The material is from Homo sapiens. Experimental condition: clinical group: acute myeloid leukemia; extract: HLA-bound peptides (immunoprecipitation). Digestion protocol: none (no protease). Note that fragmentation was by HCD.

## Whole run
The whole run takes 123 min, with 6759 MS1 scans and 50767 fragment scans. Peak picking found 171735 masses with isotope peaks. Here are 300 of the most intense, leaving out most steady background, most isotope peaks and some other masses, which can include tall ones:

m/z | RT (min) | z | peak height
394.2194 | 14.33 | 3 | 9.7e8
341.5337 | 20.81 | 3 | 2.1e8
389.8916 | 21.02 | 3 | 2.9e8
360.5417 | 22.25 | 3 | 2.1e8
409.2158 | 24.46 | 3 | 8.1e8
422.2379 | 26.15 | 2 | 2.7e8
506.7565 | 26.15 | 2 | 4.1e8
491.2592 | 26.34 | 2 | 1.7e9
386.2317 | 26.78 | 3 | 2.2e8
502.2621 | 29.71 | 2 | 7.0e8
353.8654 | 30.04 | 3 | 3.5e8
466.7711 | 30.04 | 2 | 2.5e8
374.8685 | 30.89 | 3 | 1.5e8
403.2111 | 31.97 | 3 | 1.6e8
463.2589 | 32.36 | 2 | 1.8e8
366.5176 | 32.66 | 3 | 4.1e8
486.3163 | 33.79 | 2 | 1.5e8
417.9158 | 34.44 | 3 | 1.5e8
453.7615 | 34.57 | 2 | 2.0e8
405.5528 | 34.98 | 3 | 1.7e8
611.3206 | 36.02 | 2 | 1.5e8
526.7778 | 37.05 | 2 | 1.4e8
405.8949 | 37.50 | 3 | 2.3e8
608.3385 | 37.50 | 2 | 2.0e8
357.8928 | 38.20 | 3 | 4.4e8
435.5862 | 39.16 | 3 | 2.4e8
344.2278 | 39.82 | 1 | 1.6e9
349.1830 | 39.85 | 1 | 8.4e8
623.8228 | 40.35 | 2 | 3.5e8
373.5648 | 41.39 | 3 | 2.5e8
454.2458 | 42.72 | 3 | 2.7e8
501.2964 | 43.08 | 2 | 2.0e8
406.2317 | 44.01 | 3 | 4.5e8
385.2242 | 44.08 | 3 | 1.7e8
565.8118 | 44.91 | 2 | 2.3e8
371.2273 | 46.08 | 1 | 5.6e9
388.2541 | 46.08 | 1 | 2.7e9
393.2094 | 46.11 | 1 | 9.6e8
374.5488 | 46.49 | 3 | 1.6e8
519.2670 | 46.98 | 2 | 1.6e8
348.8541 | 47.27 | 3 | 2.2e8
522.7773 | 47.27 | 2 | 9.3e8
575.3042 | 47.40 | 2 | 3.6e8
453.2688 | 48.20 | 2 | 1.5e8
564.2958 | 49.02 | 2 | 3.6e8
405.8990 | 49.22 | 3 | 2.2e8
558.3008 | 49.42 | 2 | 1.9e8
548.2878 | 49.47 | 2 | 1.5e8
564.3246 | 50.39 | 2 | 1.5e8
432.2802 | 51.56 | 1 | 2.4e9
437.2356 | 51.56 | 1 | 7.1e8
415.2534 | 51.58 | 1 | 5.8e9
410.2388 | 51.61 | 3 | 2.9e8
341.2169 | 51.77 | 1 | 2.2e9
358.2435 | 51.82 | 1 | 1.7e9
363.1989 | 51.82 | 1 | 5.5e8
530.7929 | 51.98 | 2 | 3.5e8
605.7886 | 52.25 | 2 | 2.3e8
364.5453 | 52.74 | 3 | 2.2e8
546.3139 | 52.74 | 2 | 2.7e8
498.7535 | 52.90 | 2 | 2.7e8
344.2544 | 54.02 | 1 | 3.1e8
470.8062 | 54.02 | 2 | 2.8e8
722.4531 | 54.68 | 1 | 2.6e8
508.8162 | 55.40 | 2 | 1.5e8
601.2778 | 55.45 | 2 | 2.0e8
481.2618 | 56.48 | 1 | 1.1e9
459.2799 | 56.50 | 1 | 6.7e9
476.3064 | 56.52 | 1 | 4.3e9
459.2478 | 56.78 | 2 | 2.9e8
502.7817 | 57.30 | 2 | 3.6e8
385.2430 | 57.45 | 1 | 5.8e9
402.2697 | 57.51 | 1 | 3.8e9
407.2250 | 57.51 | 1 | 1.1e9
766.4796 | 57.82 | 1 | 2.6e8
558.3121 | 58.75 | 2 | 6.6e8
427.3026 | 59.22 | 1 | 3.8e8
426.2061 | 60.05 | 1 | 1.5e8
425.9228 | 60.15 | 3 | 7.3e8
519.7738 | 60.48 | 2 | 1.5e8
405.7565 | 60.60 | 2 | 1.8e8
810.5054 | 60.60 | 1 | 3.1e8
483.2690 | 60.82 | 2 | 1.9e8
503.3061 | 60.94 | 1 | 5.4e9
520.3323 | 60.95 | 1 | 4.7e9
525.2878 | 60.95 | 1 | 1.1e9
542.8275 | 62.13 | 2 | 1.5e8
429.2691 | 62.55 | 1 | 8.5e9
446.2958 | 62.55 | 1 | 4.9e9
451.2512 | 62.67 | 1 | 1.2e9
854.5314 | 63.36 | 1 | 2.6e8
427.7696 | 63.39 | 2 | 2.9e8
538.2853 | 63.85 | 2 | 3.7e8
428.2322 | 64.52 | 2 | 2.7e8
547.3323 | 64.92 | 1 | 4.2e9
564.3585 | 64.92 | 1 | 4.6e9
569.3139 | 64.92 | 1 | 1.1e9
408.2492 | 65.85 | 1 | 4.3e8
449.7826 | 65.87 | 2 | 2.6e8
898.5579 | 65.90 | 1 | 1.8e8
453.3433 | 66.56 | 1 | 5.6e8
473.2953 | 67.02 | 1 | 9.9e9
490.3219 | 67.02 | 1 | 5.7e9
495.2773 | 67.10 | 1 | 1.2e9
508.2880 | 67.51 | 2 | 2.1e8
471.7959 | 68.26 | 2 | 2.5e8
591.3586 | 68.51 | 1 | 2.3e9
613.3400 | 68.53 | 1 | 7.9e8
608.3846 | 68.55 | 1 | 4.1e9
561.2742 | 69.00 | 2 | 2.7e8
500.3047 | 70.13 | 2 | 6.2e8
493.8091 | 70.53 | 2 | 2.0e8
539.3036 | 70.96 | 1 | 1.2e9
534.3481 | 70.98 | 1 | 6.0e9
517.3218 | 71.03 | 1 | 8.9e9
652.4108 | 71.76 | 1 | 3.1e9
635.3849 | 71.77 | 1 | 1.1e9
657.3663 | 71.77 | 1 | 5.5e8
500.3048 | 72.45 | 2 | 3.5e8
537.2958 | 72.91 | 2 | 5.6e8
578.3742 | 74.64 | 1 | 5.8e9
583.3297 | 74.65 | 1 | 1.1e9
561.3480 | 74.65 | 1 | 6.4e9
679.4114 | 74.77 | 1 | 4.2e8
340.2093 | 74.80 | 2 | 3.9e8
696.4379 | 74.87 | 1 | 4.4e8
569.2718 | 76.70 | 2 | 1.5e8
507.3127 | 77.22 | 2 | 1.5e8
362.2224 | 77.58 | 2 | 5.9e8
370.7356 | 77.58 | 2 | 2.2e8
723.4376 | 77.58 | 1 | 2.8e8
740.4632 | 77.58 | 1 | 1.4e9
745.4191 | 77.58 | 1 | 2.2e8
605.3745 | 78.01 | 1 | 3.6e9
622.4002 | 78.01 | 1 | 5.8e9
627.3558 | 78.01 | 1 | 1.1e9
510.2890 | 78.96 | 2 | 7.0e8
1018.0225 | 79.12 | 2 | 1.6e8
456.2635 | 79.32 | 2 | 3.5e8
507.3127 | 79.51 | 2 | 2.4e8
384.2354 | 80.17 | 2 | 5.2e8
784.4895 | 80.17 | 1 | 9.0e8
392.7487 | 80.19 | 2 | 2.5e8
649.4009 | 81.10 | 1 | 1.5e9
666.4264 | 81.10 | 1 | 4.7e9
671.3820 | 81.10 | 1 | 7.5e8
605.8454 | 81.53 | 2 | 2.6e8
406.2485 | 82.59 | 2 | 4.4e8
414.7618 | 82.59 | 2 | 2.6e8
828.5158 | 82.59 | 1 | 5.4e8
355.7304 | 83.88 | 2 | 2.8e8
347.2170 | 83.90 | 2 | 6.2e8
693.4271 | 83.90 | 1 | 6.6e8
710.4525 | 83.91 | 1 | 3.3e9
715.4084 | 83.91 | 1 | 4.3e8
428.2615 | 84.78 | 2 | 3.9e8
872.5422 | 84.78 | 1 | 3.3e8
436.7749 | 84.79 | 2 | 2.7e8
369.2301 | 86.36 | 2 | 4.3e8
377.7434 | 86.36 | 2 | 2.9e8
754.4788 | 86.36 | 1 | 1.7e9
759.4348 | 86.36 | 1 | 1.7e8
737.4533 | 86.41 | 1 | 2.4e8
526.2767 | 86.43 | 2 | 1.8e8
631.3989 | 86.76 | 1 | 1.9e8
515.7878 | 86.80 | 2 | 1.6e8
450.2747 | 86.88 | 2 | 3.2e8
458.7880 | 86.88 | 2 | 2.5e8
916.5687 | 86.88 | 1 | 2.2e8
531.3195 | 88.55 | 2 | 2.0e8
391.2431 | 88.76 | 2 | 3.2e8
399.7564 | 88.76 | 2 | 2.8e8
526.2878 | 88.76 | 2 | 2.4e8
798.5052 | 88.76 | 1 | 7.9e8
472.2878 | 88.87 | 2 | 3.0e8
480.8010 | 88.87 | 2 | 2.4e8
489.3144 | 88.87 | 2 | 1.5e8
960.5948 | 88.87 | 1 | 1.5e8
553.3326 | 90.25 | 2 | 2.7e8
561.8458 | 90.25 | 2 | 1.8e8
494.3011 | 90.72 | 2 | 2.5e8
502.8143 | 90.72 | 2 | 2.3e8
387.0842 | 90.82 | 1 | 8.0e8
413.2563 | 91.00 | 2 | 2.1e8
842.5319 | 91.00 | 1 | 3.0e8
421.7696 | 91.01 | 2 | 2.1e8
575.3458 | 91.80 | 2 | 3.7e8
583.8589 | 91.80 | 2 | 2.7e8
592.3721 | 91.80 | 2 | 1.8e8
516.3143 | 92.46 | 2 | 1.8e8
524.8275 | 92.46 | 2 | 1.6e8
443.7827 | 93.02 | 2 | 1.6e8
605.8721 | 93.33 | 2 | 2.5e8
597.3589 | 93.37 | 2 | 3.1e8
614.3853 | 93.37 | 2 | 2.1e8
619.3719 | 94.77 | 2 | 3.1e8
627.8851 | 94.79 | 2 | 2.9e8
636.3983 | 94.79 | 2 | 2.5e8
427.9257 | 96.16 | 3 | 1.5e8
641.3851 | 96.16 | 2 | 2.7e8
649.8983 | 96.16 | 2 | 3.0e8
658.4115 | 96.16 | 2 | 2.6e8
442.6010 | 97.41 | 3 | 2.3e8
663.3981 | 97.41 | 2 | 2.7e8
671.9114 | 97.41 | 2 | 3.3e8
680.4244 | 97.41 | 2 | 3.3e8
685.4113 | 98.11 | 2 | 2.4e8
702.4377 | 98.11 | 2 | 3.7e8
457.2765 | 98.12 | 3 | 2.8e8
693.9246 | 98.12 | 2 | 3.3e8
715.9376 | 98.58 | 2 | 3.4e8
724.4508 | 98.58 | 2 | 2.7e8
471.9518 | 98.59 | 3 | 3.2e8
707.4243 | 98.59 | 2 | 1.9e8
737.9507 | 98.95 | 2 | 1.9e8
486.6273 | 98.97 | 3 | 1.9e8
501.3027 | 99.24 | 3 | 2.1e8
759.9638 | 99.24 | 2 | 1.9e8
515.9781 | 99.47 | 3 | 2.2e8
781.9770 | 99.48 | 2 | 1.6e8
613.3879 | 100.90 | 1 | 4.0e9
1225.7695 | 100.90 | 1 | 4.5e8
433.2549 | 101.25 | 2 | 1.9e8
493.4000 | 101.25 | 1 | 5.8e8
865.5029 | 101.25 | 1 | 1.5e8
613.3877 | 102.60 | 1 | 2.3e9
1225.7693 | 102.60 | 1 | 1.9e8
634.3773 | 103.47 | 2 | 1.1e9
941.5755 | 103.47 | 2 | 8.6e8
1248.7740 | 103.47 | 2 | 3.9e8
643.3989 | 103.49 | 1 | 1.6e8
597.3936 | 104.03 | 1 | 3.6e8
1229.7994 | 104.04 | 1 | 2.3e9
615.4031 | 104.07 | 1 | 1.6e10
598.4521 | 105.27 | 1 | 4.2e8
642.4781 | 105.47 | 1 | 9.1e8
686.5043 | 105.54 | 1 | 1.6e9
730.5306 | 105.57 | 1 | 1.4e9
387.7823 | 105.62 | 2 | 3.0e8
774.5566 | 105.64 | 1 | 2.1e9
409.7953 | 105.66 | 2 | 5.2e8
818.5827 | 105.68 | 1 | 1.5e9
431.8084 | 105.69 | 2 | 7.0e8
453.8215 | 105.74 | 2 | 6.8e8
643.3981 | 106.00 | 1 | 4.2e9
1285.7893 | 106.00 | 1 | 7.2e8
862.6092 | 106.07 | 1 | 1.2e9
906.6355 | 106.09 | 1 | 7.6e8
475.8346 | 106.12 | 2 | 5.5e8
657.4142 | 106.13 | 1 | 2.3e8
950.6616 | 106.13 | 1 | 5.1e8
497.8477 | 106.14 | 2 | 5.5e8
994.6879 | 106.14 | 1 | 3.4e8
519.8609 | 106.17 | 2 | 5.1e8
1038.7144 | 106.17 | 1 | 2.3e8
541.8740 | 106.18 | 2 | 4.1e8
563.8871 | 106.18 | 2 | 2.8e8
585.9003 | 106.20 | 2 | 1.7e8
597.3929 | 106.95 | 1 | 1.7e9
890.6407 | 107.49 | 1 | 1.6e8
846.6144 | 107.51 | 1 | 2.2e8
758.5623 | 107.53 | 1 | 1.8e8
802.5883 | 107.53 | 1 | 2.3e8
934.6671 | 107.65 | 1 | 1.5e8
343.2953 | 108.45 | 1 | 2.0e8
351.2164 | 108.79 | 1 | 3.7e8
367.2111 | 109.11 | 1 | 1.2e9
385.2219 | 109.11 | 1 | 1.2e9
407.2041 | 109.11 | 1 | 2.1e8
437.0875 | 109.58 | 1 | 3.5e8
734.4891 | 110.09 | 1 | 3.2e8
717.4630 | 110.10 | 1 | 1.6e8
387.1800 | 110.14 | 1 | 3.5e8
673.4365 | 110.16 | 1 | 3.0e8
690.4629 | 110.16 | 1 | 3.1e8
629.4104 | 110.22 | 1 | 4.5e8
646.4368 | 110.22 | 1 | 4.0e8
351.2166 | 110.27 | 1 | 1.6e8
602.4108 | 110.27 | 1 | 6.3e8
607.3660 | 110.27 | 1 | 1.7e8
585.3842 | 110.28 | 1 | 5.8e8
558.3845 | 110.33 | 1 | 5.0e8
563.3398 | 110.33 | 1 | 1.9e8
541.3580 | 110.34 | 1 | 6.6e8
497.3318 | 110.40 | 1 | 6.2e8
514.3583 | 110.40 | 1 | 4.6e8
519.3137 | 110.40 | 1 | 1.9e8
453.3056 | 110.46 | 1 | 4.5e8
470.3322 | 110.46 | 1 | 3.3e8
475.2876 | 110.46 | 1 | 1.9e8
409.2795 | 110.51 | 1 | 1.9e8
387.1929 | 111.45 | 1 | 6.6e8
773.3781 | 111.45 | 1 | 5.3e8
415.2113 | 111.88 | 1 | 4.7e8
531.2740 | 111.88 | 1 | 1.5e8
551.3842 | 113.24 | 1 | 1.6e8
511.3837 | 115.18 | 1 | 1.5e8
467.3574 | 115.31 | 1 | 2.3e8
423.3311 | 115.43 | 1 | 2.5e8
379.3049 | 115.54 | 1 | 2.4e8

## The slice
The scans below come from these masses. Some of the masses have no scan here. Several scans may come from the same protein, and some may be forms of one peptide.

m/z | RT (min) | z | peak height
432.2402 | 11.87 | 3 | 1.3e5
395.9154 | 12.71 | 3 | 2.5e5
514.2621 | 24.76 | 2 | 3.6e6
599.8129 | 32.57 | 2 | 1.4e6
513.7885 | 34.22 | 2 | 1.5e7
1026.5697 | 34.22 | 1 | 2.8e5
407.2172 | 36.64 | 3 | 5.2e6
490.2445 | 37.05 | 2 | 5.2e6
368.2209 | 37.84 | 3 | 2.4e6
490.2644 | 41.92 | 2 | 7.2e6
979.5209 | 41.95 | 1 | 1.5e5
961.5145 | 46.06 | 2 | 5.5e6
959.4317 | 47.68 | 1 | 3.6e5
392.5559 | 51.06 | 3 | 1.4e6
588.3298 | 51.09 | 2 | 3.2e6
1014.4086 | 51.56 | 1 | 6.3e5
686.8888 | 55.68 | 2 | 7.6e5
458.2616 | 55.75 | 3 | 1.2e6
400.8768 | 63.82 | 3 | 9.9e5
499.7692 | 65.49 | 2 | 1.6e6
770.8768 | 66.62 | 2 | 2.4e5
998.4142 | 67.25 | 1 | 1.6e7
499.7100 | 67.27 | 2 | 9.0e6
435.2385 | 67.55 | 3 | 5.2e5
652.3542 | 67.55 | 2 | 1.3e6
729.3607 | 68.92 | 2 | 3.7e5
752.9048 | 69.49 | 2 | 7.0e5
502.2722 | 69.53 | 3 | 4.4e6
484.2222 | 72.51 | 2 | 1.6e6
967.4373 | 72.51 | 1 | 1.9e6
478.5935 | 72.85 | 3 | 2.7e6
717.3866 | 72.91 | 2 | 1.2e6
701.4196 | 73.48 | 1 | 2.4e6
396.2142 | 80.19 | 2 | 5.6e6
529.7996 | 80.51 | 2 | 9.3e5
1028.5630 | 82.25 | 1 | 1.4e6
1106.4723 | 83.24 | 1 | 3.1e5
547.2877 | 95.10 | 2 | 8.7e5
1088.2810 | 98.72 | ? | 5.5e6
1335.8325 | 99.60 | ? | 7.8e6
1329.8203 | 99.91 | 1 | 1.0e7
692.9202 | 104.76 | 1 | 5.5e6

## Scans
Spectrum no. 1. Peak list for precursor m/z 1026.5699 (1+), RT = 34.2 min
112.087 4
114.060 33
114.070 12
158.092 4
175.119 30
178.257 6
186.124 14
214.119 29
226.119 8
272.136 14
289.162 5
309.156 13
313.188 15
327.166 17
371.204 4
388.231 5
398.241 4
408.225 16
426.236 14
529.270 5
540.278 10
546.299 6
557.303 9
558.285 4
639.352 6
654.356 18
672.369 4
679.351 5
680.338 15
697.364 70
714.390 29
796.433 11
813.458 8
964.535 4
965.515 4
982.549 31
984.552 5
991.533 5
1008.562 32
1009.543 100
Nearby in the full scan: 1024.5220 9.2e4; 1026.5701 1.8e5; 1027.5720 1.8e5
Likeliest peptide: NVVPAGTVNR
Match confidence: 99%
From: Serine/threonine-protein kinase LATS1 (LATS1, O95835)
Ion assignments:
- 112.09: R-NH3 immonium
- 175.12: y1+
- 186.12: a2+
- 214.12: b2+
- 226.12: int. PAG
- 289.16: y2+
- 313.19: b3+
- 327.17: int. PAGT
- 388.23: y3+
- 426.24: int. PAGTV
- 529.27: y5-NH3+
- 540.28: int. PAGTVN
- 546.30: y5+
- 639.35: b7+
- 697.36: y7-NH3+
- 714.39: y7+
- 796.43: y8-NH3+
- 813.46: y8+
- 1008.56: precursor-H2O+
- 1009.54: precursor-NH3+

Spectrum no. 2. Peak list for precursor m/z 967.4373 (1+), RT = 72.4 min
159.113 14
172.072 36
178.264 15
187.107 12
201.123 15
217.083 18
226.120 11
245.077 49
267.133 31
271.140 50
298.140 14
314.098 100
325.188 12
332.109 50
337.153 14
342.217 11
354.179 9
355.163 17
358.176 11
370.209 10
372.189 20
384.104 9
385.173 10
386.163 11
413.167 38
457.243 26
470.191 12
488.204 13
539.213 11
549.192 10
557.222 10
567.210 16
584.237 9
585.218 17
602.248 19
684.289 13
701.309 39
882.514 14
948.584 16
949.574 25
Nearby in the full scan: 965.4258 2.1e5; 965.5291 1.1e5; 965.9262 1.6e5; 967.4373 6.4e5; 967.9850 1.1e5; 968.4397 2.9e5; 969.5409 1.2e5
Likeliest peptide: DESVGNVTF
Match confidence: 99%
From: Interferon alpha/beta receptor 1 (IFNAR1, P17181)
Ion assignments:
- 217.08: a2+
- 245.08: b2+
- 267.13: y2+
- 271.14: int. VGN
- 332.11: b3+
- 370.21: int. VGNV
- 372.19: int. GNVT
- 413.17: b4-H2O+
- 470.19: b5-H2O+
- 488.20: b5+
- 584.24: b6-H2O+
- 585.22: b6-NH3+
- 602.25: b6+
- 684.29: b7-NH3+
- 701.31: b7+

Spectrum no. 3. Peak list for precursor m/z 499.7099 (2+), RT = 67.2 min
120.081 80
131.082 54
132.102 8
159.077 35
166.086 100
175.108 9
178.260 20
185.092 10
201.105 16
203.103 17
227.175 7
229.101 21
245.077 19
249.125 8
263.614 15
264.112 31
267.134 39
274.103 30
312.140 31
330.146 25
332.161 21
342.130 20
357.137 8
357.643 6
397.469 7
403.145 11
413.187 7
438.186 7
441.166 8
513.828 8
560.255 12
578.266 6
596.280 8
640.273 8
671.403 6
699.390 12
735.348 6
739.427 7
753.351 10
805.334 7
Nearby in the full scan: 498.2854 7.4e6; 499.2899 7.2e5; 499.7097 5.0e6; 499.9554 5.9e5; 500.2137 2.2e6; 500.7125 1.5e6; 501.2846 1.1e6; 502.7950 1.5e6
Likeliest peptide: SADEPMTTF
Match confidence: 98%
From: Transcription elongation factor A protein 1 (TCEA1, P23193) (or a close relative)
Ion assignments:
- 120.08: F immonium
- 131.08: a2+
- 159.08: b2+
- 166.09: y1+
- 175.11: int. TT-CO
- 185.09: int. TT-H2O
- 201.11: int. PM-CO
- 203.10: int. TT
- 229.10: int. PM
- 245.08: int. DE
- 249.13: y2-H2O+
- 267.13: y2+
- 274.10: b3+
- 342.13: int. DEP
- 403.15: b4+
- 578.27: y5-H2O+
- 596.28: y5+

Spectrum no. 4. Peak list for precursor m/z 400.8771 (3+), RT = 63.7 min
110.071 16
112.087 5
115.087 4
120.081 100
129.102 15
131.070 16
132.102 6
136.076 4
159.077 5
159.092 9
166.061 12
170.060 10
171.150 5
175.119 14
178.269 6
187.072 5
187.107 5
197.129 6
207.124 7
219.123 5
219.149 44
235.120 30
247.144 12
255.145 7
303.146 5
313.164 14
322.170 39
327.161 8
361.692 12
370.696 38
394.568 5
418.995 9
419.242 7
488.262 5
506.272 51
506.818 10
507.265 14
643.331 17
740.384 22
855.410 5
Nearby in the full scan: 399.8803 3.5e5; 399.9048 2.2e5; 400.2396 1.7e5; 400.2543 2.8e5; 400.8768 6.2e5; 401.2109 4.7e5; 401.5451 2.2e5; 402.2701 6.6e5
Likeliest peptide: FVVDPHSFPR
Match confidence: 99%
From: Non-structural maintenance of chromosomes element 4 homolog A (NSMCE4A, Q9NXX6)
Ion assignments:
- 110.07: H immonium
- 112.09: R-NH3 immonium
- 120.08: F immonium
- 175.12: y1+
- 207.12: int. PH-CO
- 219.15: a2+
- 235.12: int. PH
- 247.14: b2+
- 255.15: y2-NH3+
- 313.16: y5-H2O++
- 322.17: y5++
- 361.69: y6-H2O++
- 370.70: y6++
- 419.24: y3+
- 488.26: y4-H2O+
- 506.27: y4+
- 643.33: y5+
- 740.38: y6+
- 855.41: y7+

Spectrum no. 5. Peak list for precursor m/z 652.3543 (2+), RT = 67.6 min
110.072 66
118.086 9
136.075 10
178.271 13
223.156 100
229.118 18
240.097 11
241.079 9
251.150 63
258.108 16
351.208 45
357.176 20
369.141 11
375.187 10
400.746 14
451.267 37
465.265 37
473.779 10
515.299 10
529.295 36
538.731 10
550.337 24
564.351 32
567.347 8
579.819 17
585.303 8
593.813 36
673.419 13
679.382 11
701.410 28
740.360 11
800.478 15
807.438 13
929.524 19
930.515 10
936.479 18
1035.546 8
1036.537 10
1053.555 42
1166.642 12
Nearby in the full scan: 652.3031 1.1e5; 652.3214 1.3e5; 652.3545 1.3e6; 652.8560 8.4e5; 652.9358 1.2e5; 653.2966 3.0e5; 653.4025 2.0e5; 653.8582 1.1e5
Likeliest peptide: HISLLHVEQEV
Match confidence: 99%
From: ATP-binding cassette sub-family F member 3 (ABCF3, Q9NUQ8)
Ion assignments:
- 110.07: H immonium
- 118.09: y1+
- 223.16: a2+
- 229.12: y2-H2O+
- 240.10: int. EQ-H2O
- 251.15: b2+
- 258.11: int. EQ
- 351.21: b6++
- 357.18: y3-H2O+
- 375.19: y3+
- 400.75: b7++
- 451.27: b4+
- 465.27: b8++
- 529.30: b9++
- 564.35: b5+
- 585.30: b10-NH3++
- 593.81: b10++
- 673.42: a6+
- 701.41: b6+
- 740.36: y6+
- 800.48: b7+
- 929.52: b8+
- 1035.55: y9-H2O+
- 1036.54: y9-NH3+
- 1053.56: y9+
- 1166.64: y10+

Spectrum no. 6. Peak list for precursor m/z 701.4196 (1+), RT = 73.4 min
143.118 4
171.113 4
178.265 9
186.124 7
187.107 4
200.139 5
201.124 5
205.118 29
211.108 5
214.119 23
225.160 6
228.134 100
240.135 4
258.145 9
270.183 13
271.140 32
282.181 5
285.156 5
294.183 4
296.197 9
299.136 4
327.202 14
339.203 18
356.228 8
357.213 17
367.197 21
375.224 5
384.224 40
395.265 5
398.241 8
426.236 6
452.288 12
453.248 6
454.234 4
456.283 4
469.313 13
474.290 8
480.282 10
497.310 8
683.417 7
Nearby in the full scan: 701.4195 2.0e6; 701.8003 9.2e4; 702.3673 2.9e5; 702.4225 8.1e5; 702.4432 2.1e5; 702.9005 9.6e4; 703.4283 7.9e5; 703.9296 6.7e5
Likeliest peptide: NIVGISV
Match confidence: 40%
Lower-ranked matches: INVGLSV [30%]; LGGVGLSV [10%]
The evidence is split between these peptides.
Ion assignments (best match):
- 143.12: int. GI-CO
- 171.11: int. GI
- 187.11: y2-H2O+
- 200.14: a2+
- 201.12: int. IS
- 205.12: y2+
- 228.13: b2+
- 240.14: int. GIS-H2O
- 258.15: int. GIS
- 270.18: int. IVG
- 327.20: b3+
- 356.23: a4+
- 357.21: y4-H2O+
- 367.20: b4-NH3+
- 375.22: y4+
- 384.22: b4+
- 456.28: y5-H2O+
- 469.31: a5+
- 474.29: y5+
- 480.28: b5-NH3+
- 497.31: b5+

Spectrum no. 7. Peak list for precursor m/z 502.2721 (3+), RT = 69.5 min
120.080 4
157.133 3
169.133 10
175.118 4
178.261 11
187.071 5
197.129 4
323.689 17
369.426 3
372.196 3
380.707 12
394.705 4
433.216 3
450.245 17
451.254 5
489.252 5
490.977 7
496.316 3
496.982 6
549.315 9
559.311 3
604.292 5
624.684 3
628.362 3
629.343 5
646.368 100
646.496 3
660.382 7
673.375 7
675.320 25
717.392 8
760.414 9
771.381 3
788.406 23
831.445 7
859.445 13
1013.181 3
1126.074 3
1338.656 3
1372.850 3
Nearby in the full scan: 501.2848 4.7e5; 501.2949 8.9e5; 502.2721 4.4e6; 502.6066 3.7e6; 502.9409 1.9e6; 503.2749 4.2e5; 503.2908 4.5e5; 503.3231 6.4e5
Likeliest peptide: ADFRGQLAPVFQR
Match confidence: 99%
From: Conserved oligomeric Golgi complex subunit 8 (COG8, Q96MW5)
Ion assignments:
- 120.08: F immonium
- 169.13: int. PV-CO
- 175.12: y1+
- 187.07: b2+
- 197.13: int. PV
- 323.69: y5++
- 394.71: b7++
- 433.22: y3-NH3+
- 450.25: y3+
- 549.32: y4+
- 629.34: y5-NH3+
- 646.37: y5+
- 675.32: b6+
- 717.39: y6+
- 760.41: a7+
- 771.38: b7-NH3+
- 788.41: b7+
- 831.45: a8+
- 859.45: b8+

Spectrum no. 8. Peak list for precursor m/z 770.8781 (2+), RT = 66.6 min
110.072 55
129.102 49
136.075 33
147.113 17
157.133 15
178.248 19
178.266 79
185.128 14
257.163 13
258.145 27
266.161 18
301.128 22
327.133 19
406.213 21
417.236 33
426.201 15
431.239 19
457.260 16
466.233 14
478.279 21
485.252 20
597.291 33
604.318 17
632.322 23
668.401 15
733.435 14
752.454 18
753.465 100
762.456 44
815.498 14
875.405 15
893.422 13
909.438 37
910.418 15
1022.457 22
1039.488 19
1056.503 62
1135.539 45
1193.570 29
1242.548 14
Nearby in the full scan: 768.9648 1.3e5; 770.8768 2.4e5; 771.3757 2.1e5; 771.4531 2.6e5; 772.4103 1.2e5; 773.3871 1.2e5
Likeliest peptide: ALYHFSSSELMQK
Match confidence: 99%
From: G1/S-specific cyclin-E1 (CCNE1, P24864)
Ion assignments:
- 110.07: H immonium
- 129.10: y1-H2O+
- 136.08: Y immonium
- 147.11: y1+
- 157.13: a2+
- 185.13: b2+
- 257.16: y2-H2O+
- 258.15: y2-NH3+
- 301.13: int. YH
- 406.21: y3+
- 457.26: a4+
- 485.25: b4+
- 597.29: y10++
- 632.32: b5+
- 875.41: b8-H2O+
- 893.42: b8+
- 909.44: y8+
- 1022.46: b9+
- 1039.49: y9-NH3+
- 1056.50: y9+
- 1135.54: b10+
- 1193.57: y10+

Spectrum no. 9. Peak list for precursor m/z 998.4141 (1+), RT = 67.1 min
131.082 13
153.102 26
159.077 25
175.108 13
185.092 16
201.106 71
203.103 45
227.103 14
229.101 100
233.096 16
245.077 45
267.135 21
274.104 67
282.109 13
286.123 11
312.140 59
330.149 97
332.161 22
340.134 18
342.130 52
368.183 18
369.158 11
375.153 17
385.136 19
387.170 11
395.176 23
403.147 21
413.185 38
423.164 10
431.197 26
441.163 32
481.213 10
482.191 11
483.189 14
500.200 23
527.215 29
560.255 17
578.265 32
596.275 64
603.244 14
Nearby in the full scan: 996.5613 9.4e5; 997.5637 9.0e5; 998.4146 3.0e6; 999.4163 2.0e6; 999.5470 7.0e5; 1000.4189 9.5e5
Same neutral mass as scan 3, in a different charge state and at about the same time. Shared peaks include that scan's b2+, b3+, b4+, y2+ and y5+.
Likeliest peptide: SADEPMTTF
Match confidence: 99%
From: Transcription elongation factor A protein 1 (TCEA1, P23193) (or a close relative)
Ion assignments:
- 131.08: a2+
- 159.08: b2+
- 267.14: y2+
- 274.10: b3+
- 312.14: int. PMT-H2O
- 330.15: int. PMT
- 342.13: int. DEP
- 368.18: y3+
- 375.15: a4+
- 385.14: b4-H2O+
- 403.15: b4+
- 431.20: int. PMTT
- 481.21: y4-H2O+
- 482.19: b5-H2O+
- 500.20: b5+
- 578.27: y5-H2O+
- 596.28: y5+

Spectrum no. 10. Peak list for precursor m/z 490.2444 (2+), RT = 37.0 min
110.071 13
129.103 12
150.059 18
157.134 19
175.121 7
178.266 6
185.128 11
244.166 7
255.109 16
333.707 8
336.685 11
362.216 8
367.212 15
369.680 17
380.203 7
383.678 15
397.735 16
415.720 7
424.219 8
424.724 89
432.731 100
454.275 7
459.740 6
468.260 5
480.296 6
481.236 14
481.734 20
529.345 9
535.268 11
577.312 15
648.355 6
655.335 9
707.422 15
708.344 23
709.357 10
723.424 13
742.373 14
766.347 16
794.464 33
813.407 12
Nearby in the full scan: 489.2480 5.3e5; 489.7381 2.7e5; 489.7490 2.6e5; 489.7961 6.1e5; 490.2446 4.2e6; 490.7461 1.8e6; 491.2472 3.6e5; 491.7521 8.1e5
Likeliest peptide: DRMLRSAM
Match confidence: 99%
From: Branched-chain-amino-acid aminotransferase, mitochondrial (BCAT2, O15382)
Ion assignments:
- 150.06: y1+
- 255.11: b2-NH3+
- 336.69: b5++
- 380.20: b6++
- 415.72: b7++
- 424.22: y7-NH3++
- 432.73: y7++
- 481.24: precursor-H2O++
- 481.73: precursor-NH3++
- 577.31: y5+
- 655.34: b5-NH3+
- 708.34: y6+
- 742.37: b6-NH3+
- 813.41: b7-NH3+

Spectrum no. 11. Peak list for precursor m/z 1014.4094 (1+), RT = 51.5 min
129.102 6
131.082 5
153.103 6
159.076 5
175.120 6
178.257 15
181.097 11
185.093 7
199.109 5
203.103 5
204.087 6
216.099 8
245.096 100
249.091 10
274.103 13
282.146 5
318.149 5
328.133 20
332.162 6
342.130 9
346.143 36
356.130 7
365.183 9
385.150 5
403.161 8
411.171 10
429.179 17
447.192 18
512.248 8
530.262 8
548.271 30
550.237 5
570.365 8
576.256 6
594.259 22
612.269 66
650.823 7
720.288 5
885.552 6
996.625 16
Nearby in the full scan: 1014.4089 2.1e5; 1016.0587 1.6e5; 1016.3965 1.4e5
Compared with scan 9, this peptide measures about 16.00 Da heavier. Shared peaks include scan 9's b2+ and b3+. Shifted by that mass: that scan's y5+ to 612.27.
Likeliest peptide: SADEPM[Oxidation]TTF
Match confidence: 90%
From: Transcription elongation factor A protein 1 (TCEA1, P23193) (or a close relative)
Ion assignments:
- 131.08: a2+
- 159.08: b2+
- 274.10: b3+
- 328.13: int. PM[Oxidation]T-H2O
- 342.13: int. DEP
- 346.14: int. PM[Oxidation]T
- 447.19: int. PM[Oxidation]TT
- 548.27: y5-CH4SO+
- 594.26: y5-H2O+
- 612.27: y5+

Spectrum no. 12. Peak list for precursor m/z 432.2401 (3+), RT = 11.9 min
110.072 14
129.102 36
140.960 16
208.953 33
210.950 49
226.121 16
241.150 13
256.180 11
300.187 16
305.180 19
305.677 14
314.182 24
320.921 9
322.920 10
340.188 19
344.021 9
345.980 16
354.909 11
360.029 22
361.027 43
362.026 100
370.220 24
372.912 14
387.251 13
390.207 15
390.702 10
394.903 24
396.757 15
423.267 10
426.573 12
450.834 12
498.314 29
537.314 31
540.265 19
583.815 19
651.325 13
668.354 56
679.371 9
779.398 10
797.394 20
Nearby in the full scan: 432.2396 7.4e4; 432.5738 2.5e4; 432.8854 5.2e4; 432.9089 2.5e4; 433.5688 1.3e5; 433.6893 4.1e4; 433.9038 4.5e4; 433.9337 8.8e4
Likeliest peptide: RVNKEMARYK
Match confidence: 99%
From: Histone RNA hairpin-binding protein (SLBP, Q14493)
Ion assignments:
- 129.10: y1-H2O+
- 241.15: b4-NH3++
- 256.18: b2+
- 305.18: b5-H2O++
- 314.18: b5++
- 370.22: b3+
- 498.31: b4+
- 537.31: y4+
- 651.33: y5-NH3+
- 668.35: y5+
- 797.39: y6+

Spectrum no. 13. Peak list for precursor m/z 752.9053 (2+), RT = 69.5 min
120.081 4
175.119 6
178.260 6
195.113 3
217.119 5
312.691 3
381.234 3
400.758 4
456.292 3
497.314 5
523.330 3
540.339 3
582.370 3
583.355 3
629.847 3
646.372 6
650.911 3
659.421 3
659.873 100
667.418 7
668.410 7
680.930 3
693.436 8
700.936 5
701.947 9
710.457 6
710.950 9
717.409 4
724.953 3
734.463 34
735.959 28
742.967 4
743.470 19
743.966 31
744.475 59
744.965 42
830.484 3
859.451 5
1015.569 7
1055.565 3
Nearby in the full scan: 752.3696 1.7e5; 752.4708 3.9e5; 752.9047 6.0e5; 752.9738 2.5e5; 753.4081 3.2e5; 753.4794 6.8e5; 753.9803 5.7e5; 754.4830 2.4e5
Same neutral mass as scan 7, in a different charge state and at about the same time. The peaks in common include that scan's b8+, y1+, y5+ and y6+.
Likeliest peptide: ADFRGQLAPVFQR
Match confidence: 99%
From: Conserved oligomeric Golgi complex subunit 8 (COG8, Q96MW5)
Ion assignments:
- 120.08: F immonium
- 175.12: y1+
- 646.37: y5+
- 659.87: y11++
- 717.41: y6+
- 830.48: y7+
- 859.45: b8+
- 1015.57: y9+
- 1055.57: b10+

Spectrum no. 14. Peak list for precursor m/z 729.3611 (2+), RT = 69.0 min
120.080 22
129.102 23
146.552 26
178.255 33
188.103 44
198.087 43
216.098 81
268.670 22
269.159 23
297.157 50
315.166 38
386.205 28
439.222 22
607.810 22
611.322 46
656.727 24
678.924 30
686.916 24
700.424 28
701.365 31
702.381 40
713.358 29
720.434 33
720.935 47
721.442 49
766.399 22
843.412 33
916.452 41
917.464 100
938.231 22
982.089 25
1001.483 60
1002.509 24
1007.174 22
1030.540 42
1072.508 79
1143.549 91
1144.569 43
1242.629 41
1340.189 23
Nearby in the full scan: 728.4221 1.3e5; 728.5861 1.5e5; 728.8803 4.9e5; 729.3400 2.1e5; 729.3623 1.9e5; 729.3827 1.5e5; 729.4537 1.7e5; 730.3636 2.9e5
Likeliest peptide: NTVAAGTMTGMLYK
Match confidence: 90%
From: Mitochondrial import inner membrane translocase subunit Tim23B (TIMM23B, Q5SRD1) (or a close relative)
Ion assignments:
- 129.10: y1-H2O+
- 188.10: a2+
- 198.09: b2-H2O+
- 216.10: b2+
- 297.16: b3-H2O+
- 315.17: b3+
- 386.21: b4+
- 611.32: y5+
- 843.41: y7+
- 1001.48: y9+
- 1072.51: y10+
- 1143.55: y11+
- 1242.63: y12+

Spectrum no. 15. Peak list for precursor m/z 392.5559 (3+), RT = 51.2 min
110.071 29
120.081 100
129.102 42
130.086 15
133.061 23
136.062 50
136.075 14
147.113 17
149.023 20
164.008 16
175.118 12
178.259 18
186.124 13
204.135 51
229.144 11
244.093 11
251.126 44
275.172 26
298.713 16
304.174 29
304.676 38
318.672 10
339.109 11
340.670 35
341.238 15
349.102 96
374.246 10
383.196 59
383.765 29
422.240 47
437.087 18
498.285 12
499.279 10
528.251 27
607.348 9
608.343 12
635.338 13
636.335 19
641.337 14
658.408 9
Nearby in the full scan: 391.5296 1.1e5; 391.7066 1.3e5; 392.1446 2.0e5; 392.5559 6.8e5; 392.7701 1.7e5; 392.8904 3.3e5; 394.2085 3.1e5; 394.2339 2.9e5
Likeliest peptide: DQQRLIFAGK
Match confidence: 99%
From: Ubiquitin-ribosomal protein eL40 fusion protein (UBA52, P62987) (or a close relative)
Ion assignments:
- 120.08: F immonium
- 129.10: y1-H2O+
- 130.09: y1-NH3+
- 147.11: y1+
- 186.12: y2-H2O+
- 204.14: y2+
- 244.09: b2+
- 275.17: y3+
- 374.25: int. LIF
- 422.24: y4+
- 528.25: b4+
- 641.34: b5+

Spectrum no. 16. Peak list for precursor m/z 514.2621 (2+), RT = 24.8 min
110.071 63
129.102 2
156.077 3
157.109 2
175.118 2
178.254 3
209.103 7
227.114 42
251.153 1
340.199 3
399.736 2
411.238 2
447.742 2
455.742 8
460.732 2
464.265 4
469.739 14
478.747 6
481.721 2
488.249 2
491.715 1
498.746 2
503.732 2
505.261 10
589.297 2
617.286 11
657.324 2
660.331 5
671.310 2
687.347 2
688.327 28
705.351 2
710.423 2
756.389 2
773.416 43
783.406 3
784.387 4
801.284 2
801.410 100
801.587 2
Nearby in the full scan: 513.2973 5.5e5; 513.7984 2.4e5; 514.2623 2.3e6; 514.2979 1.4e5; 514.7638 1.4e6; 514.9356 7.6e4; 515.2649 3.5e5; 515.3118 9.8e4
Likeliest peptide: RTTEEALHA
Match confidence: 99%
From: NADH dehydrogenase [ubiquinone] 1 alpha subcomplex subunit 13 (NDUFA13, Q9P0J0)
Ion assignments:
- 110.07: H immonium
- 209.10: y2-H2O+
- 227.11: y2+
- 251.15: int. LH
- 340.20: y3+
- 411.24: y4+
- 460.73: b8-H2O++
- 469.74: b8++
- 488.25: b4+
- 505.26: precursor-H2O++
- 589.30: a5+
- 617.29: b5+
- 660.33: a6+
- 688.33: b6+
- 773.42: a7+
- 783.41: b7-H2O+
- 784.39: b7-NH3+
- 801.41: b7+

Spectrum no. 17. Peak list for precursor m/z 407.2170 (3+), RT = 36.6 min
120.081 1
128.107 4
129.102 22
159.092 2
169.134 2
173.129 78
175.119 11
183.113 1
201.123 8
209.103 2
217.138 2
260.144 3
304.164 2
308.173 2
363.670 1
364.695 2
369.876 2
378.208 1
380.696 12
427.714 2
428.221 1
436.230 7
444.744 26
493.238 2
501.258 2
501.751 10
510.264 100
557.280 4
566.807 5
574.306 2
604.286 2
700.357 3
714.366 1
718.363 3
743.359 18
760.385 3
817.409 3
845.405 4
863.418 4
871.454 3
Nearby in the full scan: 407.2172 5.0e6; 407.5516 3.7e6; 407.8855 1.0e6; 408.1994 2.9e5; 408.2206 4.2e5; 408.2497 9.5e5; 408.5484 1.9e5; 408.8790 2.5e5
Likeliest peptide: SIMKWNRER
Match confidence: 99%
From: NADH dehydrogenase [ubiquinone] 1 alpha subcomplex subunit 13 (NDUFA13, Q9P0J0)
Ion assignments:
- 159.09: W immonium
- 173.13: a2+
- 175.12: y1+
- 183.11: b2-H2O+
- 201.12: b2+
- 260.14: int. MK
- 304.16: y2+
- 378.21: y8+++
- 380.70: b6++
- 436.23: y6-NH3++
- 444.74: y6++
- 501.26: y7-H2O++
- 501.75: y7-NH3++
- 510.26: y7++
- 557.28: y4-NH3+
- 566.81: y8++
- 574.31: y4+
- 743.36: b6-NH3+
- 760.39: b6+
- 871.45: y6-NH3+

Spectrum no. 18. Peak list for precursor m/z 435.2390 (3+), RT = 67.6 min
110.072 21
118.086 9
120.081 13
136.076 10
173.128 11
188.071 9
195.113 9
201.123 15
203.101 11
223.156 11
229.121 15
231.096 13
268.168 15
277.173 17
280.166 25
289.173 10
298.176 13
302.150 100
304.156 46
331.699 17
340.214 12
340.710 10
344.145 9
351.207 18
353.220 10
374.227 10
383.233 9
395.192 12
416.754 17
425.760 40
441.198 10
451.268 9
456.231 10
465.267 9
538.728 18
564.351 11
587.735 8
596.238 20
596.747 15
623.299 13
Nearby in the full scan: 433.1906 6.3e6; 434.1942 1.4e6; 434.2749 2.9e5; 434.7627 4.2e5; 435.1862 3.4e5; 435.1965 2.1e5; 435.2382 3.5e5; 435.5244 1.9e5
The same neutral mass as scan 5, at another charge and at about the same time. The peaks in common include scan 5's b4+, b5+, b6++, b8++ and y1+.
Likeliest peptide: HISLLHVEQEV
Match confidence: 98%
From: ATP-binding cassette sub-family F member 3 (ABCF3, Q9NUQ8)
Ion assignments:
- 110.07: H immonium
- 118.09: y1+
- 223.16: a2+
- 229.12: y2-H2O+
- 351.21: b6++
- 451.27: b4+
- 465.27: b8++
- 564.35: b5+

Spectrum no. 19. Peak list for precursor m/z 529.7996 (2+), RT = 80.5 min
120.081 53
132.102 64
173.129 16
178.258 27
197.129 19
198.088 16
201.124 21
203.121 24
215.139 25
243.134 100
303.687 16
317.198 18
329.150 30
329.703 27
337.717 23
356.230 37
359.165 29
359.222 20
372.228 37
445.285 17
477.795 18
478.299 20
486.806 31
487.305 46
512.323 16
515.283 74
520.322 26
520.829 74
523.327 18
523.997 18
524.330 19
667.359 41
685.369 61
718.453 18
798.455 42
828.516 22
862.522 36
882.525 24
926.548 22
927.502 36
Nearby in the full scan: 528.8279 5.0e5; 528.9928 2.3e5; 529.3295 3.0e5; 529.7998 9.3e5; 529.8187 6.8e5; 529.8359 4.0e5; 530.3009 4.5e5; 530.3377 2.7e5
Likeliest peptide: KNIPMTLEL
Match confidence: 80%
From: Transcription elongation factor A protein 1 (TCEA1, P23193), if the peptide is right
Ion assignments:
- 132.10: y1+
- 243.13: y2-H2O+
- 356.23: b3+
- 667.36: b6-H2O+
- 685.37: b6+
- 798.46: b7+
- 927.50: b8+

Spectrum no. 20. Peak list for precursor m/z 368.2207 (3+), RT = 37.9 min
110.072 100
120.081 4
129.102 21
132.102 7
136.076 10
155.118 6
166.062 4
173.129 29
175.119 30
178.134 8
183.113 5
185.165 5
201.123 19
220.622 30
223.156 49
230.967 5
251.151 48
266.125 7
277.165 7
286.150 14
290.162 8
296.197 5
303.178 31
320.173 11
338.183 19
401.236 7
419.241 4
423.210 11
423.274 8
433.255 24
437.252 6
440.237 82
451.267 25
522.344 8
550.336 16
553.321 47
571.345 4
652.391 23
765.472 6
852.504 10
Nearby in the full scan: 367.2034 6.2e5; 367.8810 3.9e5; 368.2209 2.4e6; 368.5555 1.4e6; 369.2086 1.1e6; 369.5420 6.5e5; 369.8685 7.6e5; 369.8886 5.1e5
Likeliest peptide: HISLVIHQR
Match confidence: 99%
From: Zinc finger protein 777 (ZNF777, Q9ULD5)
Ion assignments:
- 110.07: H immonium
- 173.13: int. IS-CO
- 175.12: y1+
- 183.11: int. IS-H2O
- 201.12: int. IS
- 220.62: y3++
- 223.16: a2+
- 251.15: b2+
- 266.13: int. HQ
- 277.17: y4++
- 286.15: y2-NH3+
- 303.18: y2+
- 320.17: b3-H2O+
- 338.18: b3+
- 423.21: y3-NH3+
- 423.27: a4+
- 433.26: b4-H2O+
- 440.24: y3+
- 451.27: b4+
- 522.34: a5+
- 550.34: b5+
- 553.32: y4+
- 652.39: y5+
- 765.47: y6+
- 852.50: y7+

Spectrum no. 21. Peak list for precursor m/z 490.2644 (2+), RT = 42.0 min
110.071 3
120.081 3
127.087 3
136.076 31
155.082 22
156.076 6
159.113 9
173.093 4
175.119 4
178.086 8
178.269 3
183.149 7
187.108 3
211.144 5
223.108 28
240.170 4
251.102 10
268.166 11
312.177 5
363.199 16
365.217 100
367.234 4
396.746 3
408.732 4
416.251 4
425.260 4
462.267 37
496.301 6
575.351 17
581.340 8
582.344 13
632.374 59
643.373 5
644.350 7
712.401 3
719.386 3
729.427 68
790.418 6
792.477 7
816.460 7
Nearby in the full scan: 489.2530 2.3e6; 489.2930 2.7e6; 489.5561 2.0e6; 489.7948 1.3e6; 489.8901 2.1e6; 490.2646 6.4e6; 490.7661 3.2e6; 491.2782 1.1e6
Likeliest peptide: YSPGIVSTR
Match confidence: 99%
From: General transcription factor 3C polypeptide 1 (GTF3C1, Q12789)
Ion assignments:
- 127.09: int. PG-CO
- 136.08: Y immonium
- 155.08: int. PG
- 159.11: int. VS-CO
- 175.12: y1+
- 187.11: int. VS
- 223.11: a2+
- 251.10: b2+
- 268.17: int. PGI
- 363.20: y3+
- 365.22: y7++
- 367.23: int. PGIV
- 408.73: y8++
- 462.27: y4+
- 575.35: y5+
- 632.37: y6+
- 712.40: y7-NH3+
- 729.43: y7+
- 816.46: y8+

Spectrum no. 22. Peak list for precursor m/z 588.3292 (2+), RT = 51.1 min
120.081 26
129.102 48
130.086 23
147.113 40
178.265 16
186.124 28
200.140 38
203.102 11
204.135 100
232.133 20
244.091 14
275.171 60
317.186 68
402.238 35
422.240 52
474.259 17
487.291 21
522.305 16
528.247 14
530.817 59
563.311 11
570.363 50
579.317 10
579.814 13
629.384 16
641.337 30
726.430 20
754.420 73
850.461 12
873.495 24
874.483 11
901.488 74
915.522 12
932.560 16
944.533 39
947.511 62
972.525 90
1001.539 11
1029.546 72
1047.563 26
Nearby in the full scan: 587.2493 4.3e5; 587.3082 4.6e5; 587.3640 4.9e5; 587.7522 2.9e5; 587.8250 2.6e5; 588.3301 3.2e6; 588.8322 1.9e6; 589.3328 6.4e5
The same neutral mass as scan 15, at another charge and at about the same time. Shared peaks include that scan's b2+, b5+, y1+, y2+, y3+ and y4+.
Likeliest peptide: DQQRLIFAGK
Match confidence: 99%
From: Ubiquitin-ribosomal protein eL40 fusion protein (UBA52, P62987) (or a close relative)
Ion assignments:
- 120.08: F immonium
- 129.10: y1-H2O+
- 130.09: y1-NH3+
- 147.11: y1+
- 186.12: y2-H2O+
- 204.14: y2+
- 244.09: b2+
- 275.17: y3+
- 422.24: y4+
- 522.31: y9-NH3++
- 530.82: y9++
- 579.81: precursor-NH3++
- 641.34: b5+
- 726.43: a6+
- 754.42: b6+
- 873.50: a7+
- 901.49: b7+
- 932.56: y8+
- 944.53: a8+
- 972.53: b8+
- 1029.55: b9+

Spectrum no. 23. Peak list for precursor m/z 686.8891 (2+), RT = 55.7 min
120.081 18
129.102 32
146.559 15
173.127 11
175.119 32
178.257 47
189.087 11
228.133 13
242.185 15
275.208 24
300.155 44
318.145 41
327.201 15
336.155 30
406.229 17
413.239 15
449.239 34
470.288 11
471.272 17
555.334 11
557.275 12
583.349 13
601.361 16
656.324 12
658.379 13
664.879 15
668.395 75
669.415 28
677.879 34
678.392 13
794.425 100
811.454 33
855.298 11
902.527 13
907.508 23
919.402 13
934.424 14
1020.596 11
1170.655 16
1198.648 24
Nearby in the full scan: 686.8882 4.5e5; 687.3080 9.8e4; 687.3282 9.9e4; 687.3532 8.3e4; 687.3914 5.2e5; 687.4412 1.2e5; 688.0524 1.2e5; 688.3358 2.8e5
Likeliest peptide: STFLLPSRPAQR
Match confidence: 99%
From: G patch domain-containing protein 2-like (GPATCH2L, Q9NWQ4)
Ion assignments:
- 120.08: F immonium
- 175.12: y1+
- 189.09: b2+
- 318.15: b3-H2O+
- 336.16: b3+
- 406.23: y7++
- 449.24: b4+
- 471.27: y4+
- 677.88: precursor-H2O++
- 794.43: y7-NH3+
- 811.45: y7+
- 907.51: y8-NH3+
- 1020.60: y9-NH3+
- 1170.66: a11+
- 1198.65: b11+

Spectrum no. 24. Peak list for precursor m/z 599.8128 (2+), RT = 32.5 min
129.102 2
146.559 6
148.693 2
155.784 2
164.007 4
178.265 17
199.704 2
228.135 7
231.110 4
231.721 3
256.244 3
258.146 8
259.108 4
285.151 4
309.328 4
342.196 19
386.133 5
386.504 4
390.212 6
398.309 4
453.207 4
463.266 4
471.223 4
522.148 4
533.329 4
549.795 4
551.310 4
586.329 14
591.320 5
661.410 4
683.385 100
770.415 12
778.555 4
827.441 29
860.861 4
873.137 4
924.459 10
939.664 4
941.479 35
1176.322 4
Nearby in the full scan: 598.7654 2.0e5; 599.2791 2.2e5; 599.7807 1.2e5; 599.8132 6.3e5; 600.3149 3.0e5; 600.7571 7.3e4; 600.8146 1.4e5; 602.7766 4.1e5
Likeliest peptide: SGINGSPPVSQR
Match confidence: 99%
From: MAX gene-associated protein (MGA, Q8IWI9)
Ion assignments:
- 228.14: int. IN
- 258.15: b3+
- 342.20: y6++
- 390.21: y3+
- 586.33: y5+
- 683.39: y6+
- 770.42: y7+
- 827.44: y8+
- 924.46: y9-NH3+
- 941.48: y9+

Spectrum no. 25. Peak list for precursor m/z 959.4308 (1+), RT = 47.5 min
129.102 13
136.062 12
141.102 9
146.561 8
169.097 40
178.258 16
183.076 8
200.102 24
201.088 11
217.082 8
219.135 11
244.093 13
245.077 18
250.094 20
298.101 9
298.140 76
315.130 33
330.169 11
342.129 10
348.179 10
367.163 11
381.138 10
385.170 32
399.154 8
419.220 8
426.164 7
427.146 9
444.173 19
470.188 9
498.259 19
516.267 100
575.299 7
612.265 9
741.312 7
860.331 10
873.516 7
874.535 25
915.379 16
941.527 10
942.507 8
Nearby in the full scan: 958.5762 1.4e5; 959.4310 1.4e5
Likeliest peptide: AQDEPAESL
Match confidence: 99%
From: E3 SUMO-protein ligase CBX4 (CBX4, O00257)
Ion assignments:
- 200.10: b2+
- 219.14: y2+
- 298.14: int. EPA
- 315.13: b3+
- 330.17: y3-H2O+
- 342.13: int. DEP
- 348.18: y3+
- 385.17: int. PAES
- 419.22: y4+
- 426.16: b4-H2O+
- 427.15: b4-NH3+
- 444.17: b4+
- 470.19: int. QDEP
- 498.26: y5-H2O+
- 516.27: y5+
- 612.27: b6+
- 741.31: b7+

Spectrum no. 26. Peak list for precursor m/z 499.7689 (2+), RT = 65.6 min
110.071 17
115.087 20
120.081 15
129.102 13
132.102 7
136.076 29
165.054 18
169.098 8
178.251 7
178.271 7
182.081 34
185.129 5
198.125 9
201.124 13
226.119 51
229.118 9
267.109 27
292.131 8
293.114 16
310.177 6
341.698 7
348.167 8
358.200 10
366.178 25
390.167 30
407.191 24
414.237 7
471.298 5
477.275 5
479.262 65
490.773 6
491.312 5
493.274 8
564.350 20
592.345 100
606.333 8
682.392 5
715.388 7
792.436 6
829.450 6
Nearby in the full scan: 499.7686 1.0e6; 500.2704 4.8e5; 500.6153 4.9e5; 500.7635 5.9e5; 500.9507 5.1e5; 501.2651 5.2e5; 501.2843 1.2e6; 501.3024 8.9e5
Likeliest peptide: HEVLLPQY
Match confidence: 99%
From: G1/S-specific cyclin-E1 (CCNE1, P24864)
Ion assignments:
- 110.07: H immonium
- 136.08: Y immonium
- 182.08: y1+
- 198.13: int. PQ-CO
- 201.12: int. EV-CO
- 226.12: int. PQ
- 229.12: int. EV
- 267.11: b2+
- 292.13: y2-H2O+
- 293.11: y2-NH3+
- 348.17: b3-H2O+
- 366.18: b3+
- 390.17: y3-NH3+
- 407.19: y3+
- 479.26: b4+
- 564.35: a5+
- 592.35: b5+

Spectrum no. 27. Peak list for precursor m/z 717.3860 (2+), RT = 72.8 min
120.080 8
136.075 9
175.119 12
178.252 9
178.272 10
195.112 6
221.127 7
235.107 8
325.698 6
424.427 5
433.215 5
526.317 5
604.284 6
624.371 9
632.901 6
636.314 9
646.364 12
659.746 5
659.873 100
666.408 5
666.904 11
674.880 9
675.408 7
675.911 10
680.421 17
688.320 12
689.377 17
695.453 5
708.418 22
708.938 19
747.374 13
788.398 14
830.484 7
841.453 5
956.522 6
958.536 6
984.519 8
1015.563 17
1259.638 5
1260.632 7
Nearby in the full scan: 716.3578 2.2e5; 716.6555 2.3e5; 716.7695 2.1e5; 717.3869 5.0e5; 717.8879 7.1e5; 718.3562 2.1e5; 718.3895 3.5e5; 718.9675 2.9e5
Relative to scan 7, this peptide measures about 71.04 Da lighter. Recurring here: that scan's y1+ and y5+. Moved by the same mass: scan 7's b6+ to 604.28 (b5+ here), b8+ to 788.40 (b7+ here).
Likeliest peptide: DFRGQLAPVFQR
Match confidence: 98%
From: Conserved oligomeric Golgi complex subunit 8 (COG8, Q96MW5)
Ion assignments:
- 120.08: F immonium
- 175.12: y1+
- 235.11: a2+
- 433.22: y3-NH3+
- 604.28: b5+
- 646.36: y5+
- 659.87: y11++
- 788.40: b7+
- 830.48: y7+
- 956.52: a9+
- 958.54: y8+
- 984.52: b9+
- 1015.56: y9+
- 1259.64: b11+
- 1260.63: b11+ iso1

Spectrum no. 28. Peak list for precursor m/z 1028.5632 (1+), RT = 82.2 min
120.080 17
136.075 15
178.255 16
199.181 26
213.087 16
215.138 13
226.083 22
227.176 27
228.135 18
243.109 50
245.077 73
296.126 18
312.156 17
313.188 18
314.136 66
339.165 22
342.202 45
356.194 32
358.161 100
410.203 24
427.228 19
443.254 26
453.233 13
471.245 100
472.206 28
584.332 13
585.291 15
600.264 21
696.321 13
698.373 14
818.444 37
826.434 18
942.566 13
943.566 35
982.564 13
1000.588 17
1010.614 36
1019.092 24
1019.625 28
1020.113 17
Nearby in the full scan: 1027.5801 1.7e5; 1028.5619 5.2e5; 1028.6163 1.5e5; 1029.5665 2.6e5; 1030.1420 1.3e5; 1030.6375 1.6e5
Likeliest peptide: LIDELNQAL
Match confidence: 90%
From: Enoyl-CoA hydratase, mitochondrial (ECHS1, P30084)
Ion assignments:
- 199.18: a2+
- 227.18: b2+
- 313.19: y3-H2O+
- 342.20: b3+
- 356.19: int. LNQ
- 358.16: int. IDE
- 427.23: y4-H2O+
- 443.25: a4+
- 453.23: b4-H2O+
- 471.25: b4+
- 472.21: int. DELN
- 584.33: b5+
- 698.37: b6+
- 826.43: b7+

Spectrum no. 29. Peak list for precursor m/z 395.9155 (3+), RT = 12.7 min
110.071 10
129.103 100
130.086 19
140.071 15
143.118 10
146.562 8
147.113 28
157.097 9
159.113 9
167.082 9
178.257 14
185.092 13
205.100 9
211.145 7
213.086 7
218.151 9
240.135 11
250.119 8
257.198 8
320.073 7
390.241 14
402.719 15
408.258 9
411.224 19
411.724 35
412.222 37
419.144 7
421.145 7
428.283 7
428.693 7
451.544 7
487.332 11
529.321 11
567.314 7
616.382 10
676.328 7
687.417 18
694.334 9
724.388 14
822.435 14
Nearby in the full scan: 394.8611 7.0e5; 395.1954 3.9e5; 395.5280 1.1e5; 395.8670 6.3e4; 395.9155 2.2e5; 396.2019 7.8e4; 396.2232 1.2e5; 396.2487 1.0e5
Likeliest peptide: KLEKAEARLK
Match confidence: 99%
From: ATP-binding cassette sub-family F member 3 (ABCF3, Q9NUQ8)
Ion assignments:
- 129.10: y1-H2O+
- 130.09: y1-NH3+
- 147.11: y1+
- 390.24: precursor-NH3+++
- 408.26: y7++
- 487.33: y4+
- 529.32: y9++
- 616.38: y5+
- 687.42: y6+

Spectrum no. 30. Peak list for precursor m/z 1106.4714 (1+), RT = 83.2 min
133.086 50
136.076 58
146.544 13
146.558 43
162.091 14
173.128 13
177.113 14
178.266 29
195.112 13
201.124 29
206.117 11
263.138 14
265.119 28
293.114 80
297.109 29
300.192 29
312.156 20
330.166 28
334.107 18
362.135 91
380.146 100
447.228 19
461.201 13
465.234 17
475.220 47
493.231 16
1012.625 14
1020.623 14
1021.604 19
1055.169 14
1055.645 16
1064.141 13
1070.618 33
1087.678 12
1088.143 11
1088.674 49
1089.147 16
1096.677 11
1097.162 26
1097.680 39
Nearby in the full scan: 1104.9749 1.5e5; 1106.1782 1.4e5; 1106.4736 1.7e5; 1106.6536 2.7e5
Likeliest peptide: YESLVSMDY
Match confidence: 98%
From: Zinc finger protein 777 (ZNF777, Q9ULD5)
Ion assignments:
- 136.08: Y immonium
- 265.12: a2+
- 293.11: b2+
- 297.11: y2+
- 300.19: int. SLV
- 312.16: int. ESL-H2O
- 330.17: int. ESL
- 334.11: int. SMD
- 380.15: b3+
- 465.23: a4+
- 475.22: b4-H2O+
- 493.23: b4+

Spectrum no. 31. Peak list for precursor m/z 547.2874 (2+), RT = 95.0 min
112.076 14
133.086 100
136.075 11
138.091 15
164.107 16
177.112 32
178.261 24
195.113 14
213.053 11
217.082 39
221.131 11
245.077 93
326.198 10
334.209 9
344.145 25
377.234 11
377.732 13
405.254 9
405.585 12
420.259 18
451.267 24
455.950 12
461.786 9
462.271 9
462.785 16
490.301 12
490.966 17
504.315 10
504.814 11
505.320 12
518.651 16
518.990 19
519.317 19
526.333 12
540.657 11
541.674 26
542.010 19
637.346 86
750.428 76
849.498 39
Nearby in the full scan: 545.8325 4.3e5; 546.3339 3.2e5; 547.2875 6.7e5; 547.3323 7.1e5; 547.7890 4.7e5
Likeliest peptide: DEVLWYRL
Match confidence: 98%
From: F-box/WD repeat-containing protein 8 (FBXW8, Q8N3Y1)
Ion assignments:
- 136.08: Y immonium
- 217.08: a2+
- 245.08: b2+
- 344.15: b3+
- 451.27: y3+
- 637.35: y4+
- 750.43: y5+
- 849.50: y6+

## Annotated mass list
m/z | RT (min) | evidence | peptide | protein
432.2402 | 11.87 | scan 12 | RVNKEMARYK | SLBP
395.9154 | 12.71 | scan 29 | KLEKAEARLK | ABCF3
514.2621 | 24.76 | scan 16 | RTTEEALHA | NDUFA13
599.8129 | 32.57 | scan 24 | SGINGSPPVSQR | MGA
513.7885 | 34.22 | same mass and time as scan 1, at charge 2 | NVVPAGTVNR | LATS1
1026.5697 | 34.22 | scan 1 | NVVPAGTVNR | LATS1
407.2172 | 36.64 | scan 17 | SIMKWNRER | NDUFA13
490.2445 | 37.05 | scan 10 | DRMLRSAM | BCAT2
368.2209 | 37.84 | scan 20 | HISLVIHQR | ZNF777
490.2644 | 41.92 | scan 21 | YSPGIVSTR | GTF3C1
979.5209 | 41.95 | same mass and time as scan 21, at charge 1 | YSPGIVSTR | GTF3C1
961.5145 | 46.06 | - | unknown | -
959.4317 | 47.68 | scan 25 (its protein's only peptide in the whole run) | AQDEPAESL | CBX4 (rests on one peptide)
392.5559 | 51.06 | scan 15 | DQQRLIFAGK | UBA52 (or a close relative)
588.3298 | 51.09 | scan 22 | DQQRLIFAGK | UBA52 (or a close relative)
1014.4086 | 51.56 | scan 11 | SADEPM[Oxidation]TTF | TCEA1 (or a close relative)
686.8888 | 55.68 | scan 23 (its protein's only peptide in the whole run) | STFLLPSRPAQR | GPATCH2L (rests on one peptide)
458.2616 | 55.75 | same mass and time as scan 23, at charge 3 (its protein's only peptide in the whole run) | STFLLPSRPAQR | GPATCH2L (rests on one peptide)
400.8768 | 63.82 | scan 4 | FVVDPHSFPR | NSMCE4A
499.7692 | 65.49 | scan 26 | HEVLLPQY | CCNE1
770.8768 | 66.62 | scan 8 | ALYHFSSSELMQK | CCNE1
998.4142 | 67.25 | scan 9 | SADEPMTTF | TCEA1 (or a close relative)
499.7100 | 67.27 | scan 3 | SADEPMTTF | TCEA1 (or a close relative)
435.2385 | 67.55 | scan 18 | HISLLHVEQEV | ABCF3
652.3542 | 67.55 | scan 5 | HISLLHVEQEV | ABCF3
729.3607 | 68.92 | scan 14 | NTVAAGTMTGMLYK | TIMM23B (or a close relative)
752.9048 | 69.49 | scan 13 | ADFRGQLAPVFQR | COG8
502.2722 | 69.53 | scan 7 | ADFRGQLAPVFQR | COG8
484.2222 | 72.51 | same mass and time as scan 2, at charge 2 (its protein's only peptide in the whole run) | DESVGNVTF | IFNAR1 (rests on one peptide)
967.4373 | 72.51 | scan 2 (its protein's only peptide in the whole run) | DESVGNVTF | IFNAR1 (rests on one peptide)
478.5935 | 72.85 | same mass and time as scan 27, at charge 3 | DFRGQLAPVFQR | COG8
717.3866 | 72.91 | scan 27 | DFRGQLAPVFQR | COG8
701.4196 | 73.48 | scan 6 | NIVGISV (only a guess) | -
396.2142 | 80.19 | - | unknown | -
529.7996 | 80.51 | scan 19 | KNIPMTLEL (uncertain) | TCEA1, if the peptide is right
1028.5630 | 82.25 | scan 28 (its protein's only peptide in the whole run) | LIDELNQAL | ECHS1 (rests on one peptide)
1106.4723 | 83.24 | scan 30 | YESLVSMDY | ZNF777
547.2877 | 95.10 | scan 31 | DEVLWYRL | FBXW8
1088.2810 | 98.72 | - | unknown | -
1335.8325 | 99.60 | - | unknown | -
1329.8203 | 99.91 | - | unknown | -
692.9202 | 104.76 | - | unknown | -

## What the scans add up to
- Scans 5, 18 and 29: 2 peptides of ATP-binding cassette sub-family F member 3 (ABCF3, Q9NUQ8). These scans cover residues 122-131 and 233-243 of its 709 residues.
- Scans 7, 13 and 27: 2 peptides of Conserved oligomeric Golgi complex subunit 8 (COG8, Q96MW5). These scans cover residues 361-373 of its 612 residues.
- Scans 8 and 26: 2 peptides of G1/S-specific cyclin-E1 (CCNE1, P24864). These scans cover residues 263-270 and 303-315 of its 410 residues.
- Scans 16 and 17: 2 peptides of NADH dehydrogenase [ubiquinone] 1 alpha subcomplex subunit 13 (NDUFA13, Q9P0J0). These scans cover residues 49-57 and 128-136 of its 144 residues.
- Scans 20 and 30: 2 peptides of Zinc finger protein 777 (ZNF777, Q9ULD5). These scans cover residues 318-326 and 676-684 of its 831 residues.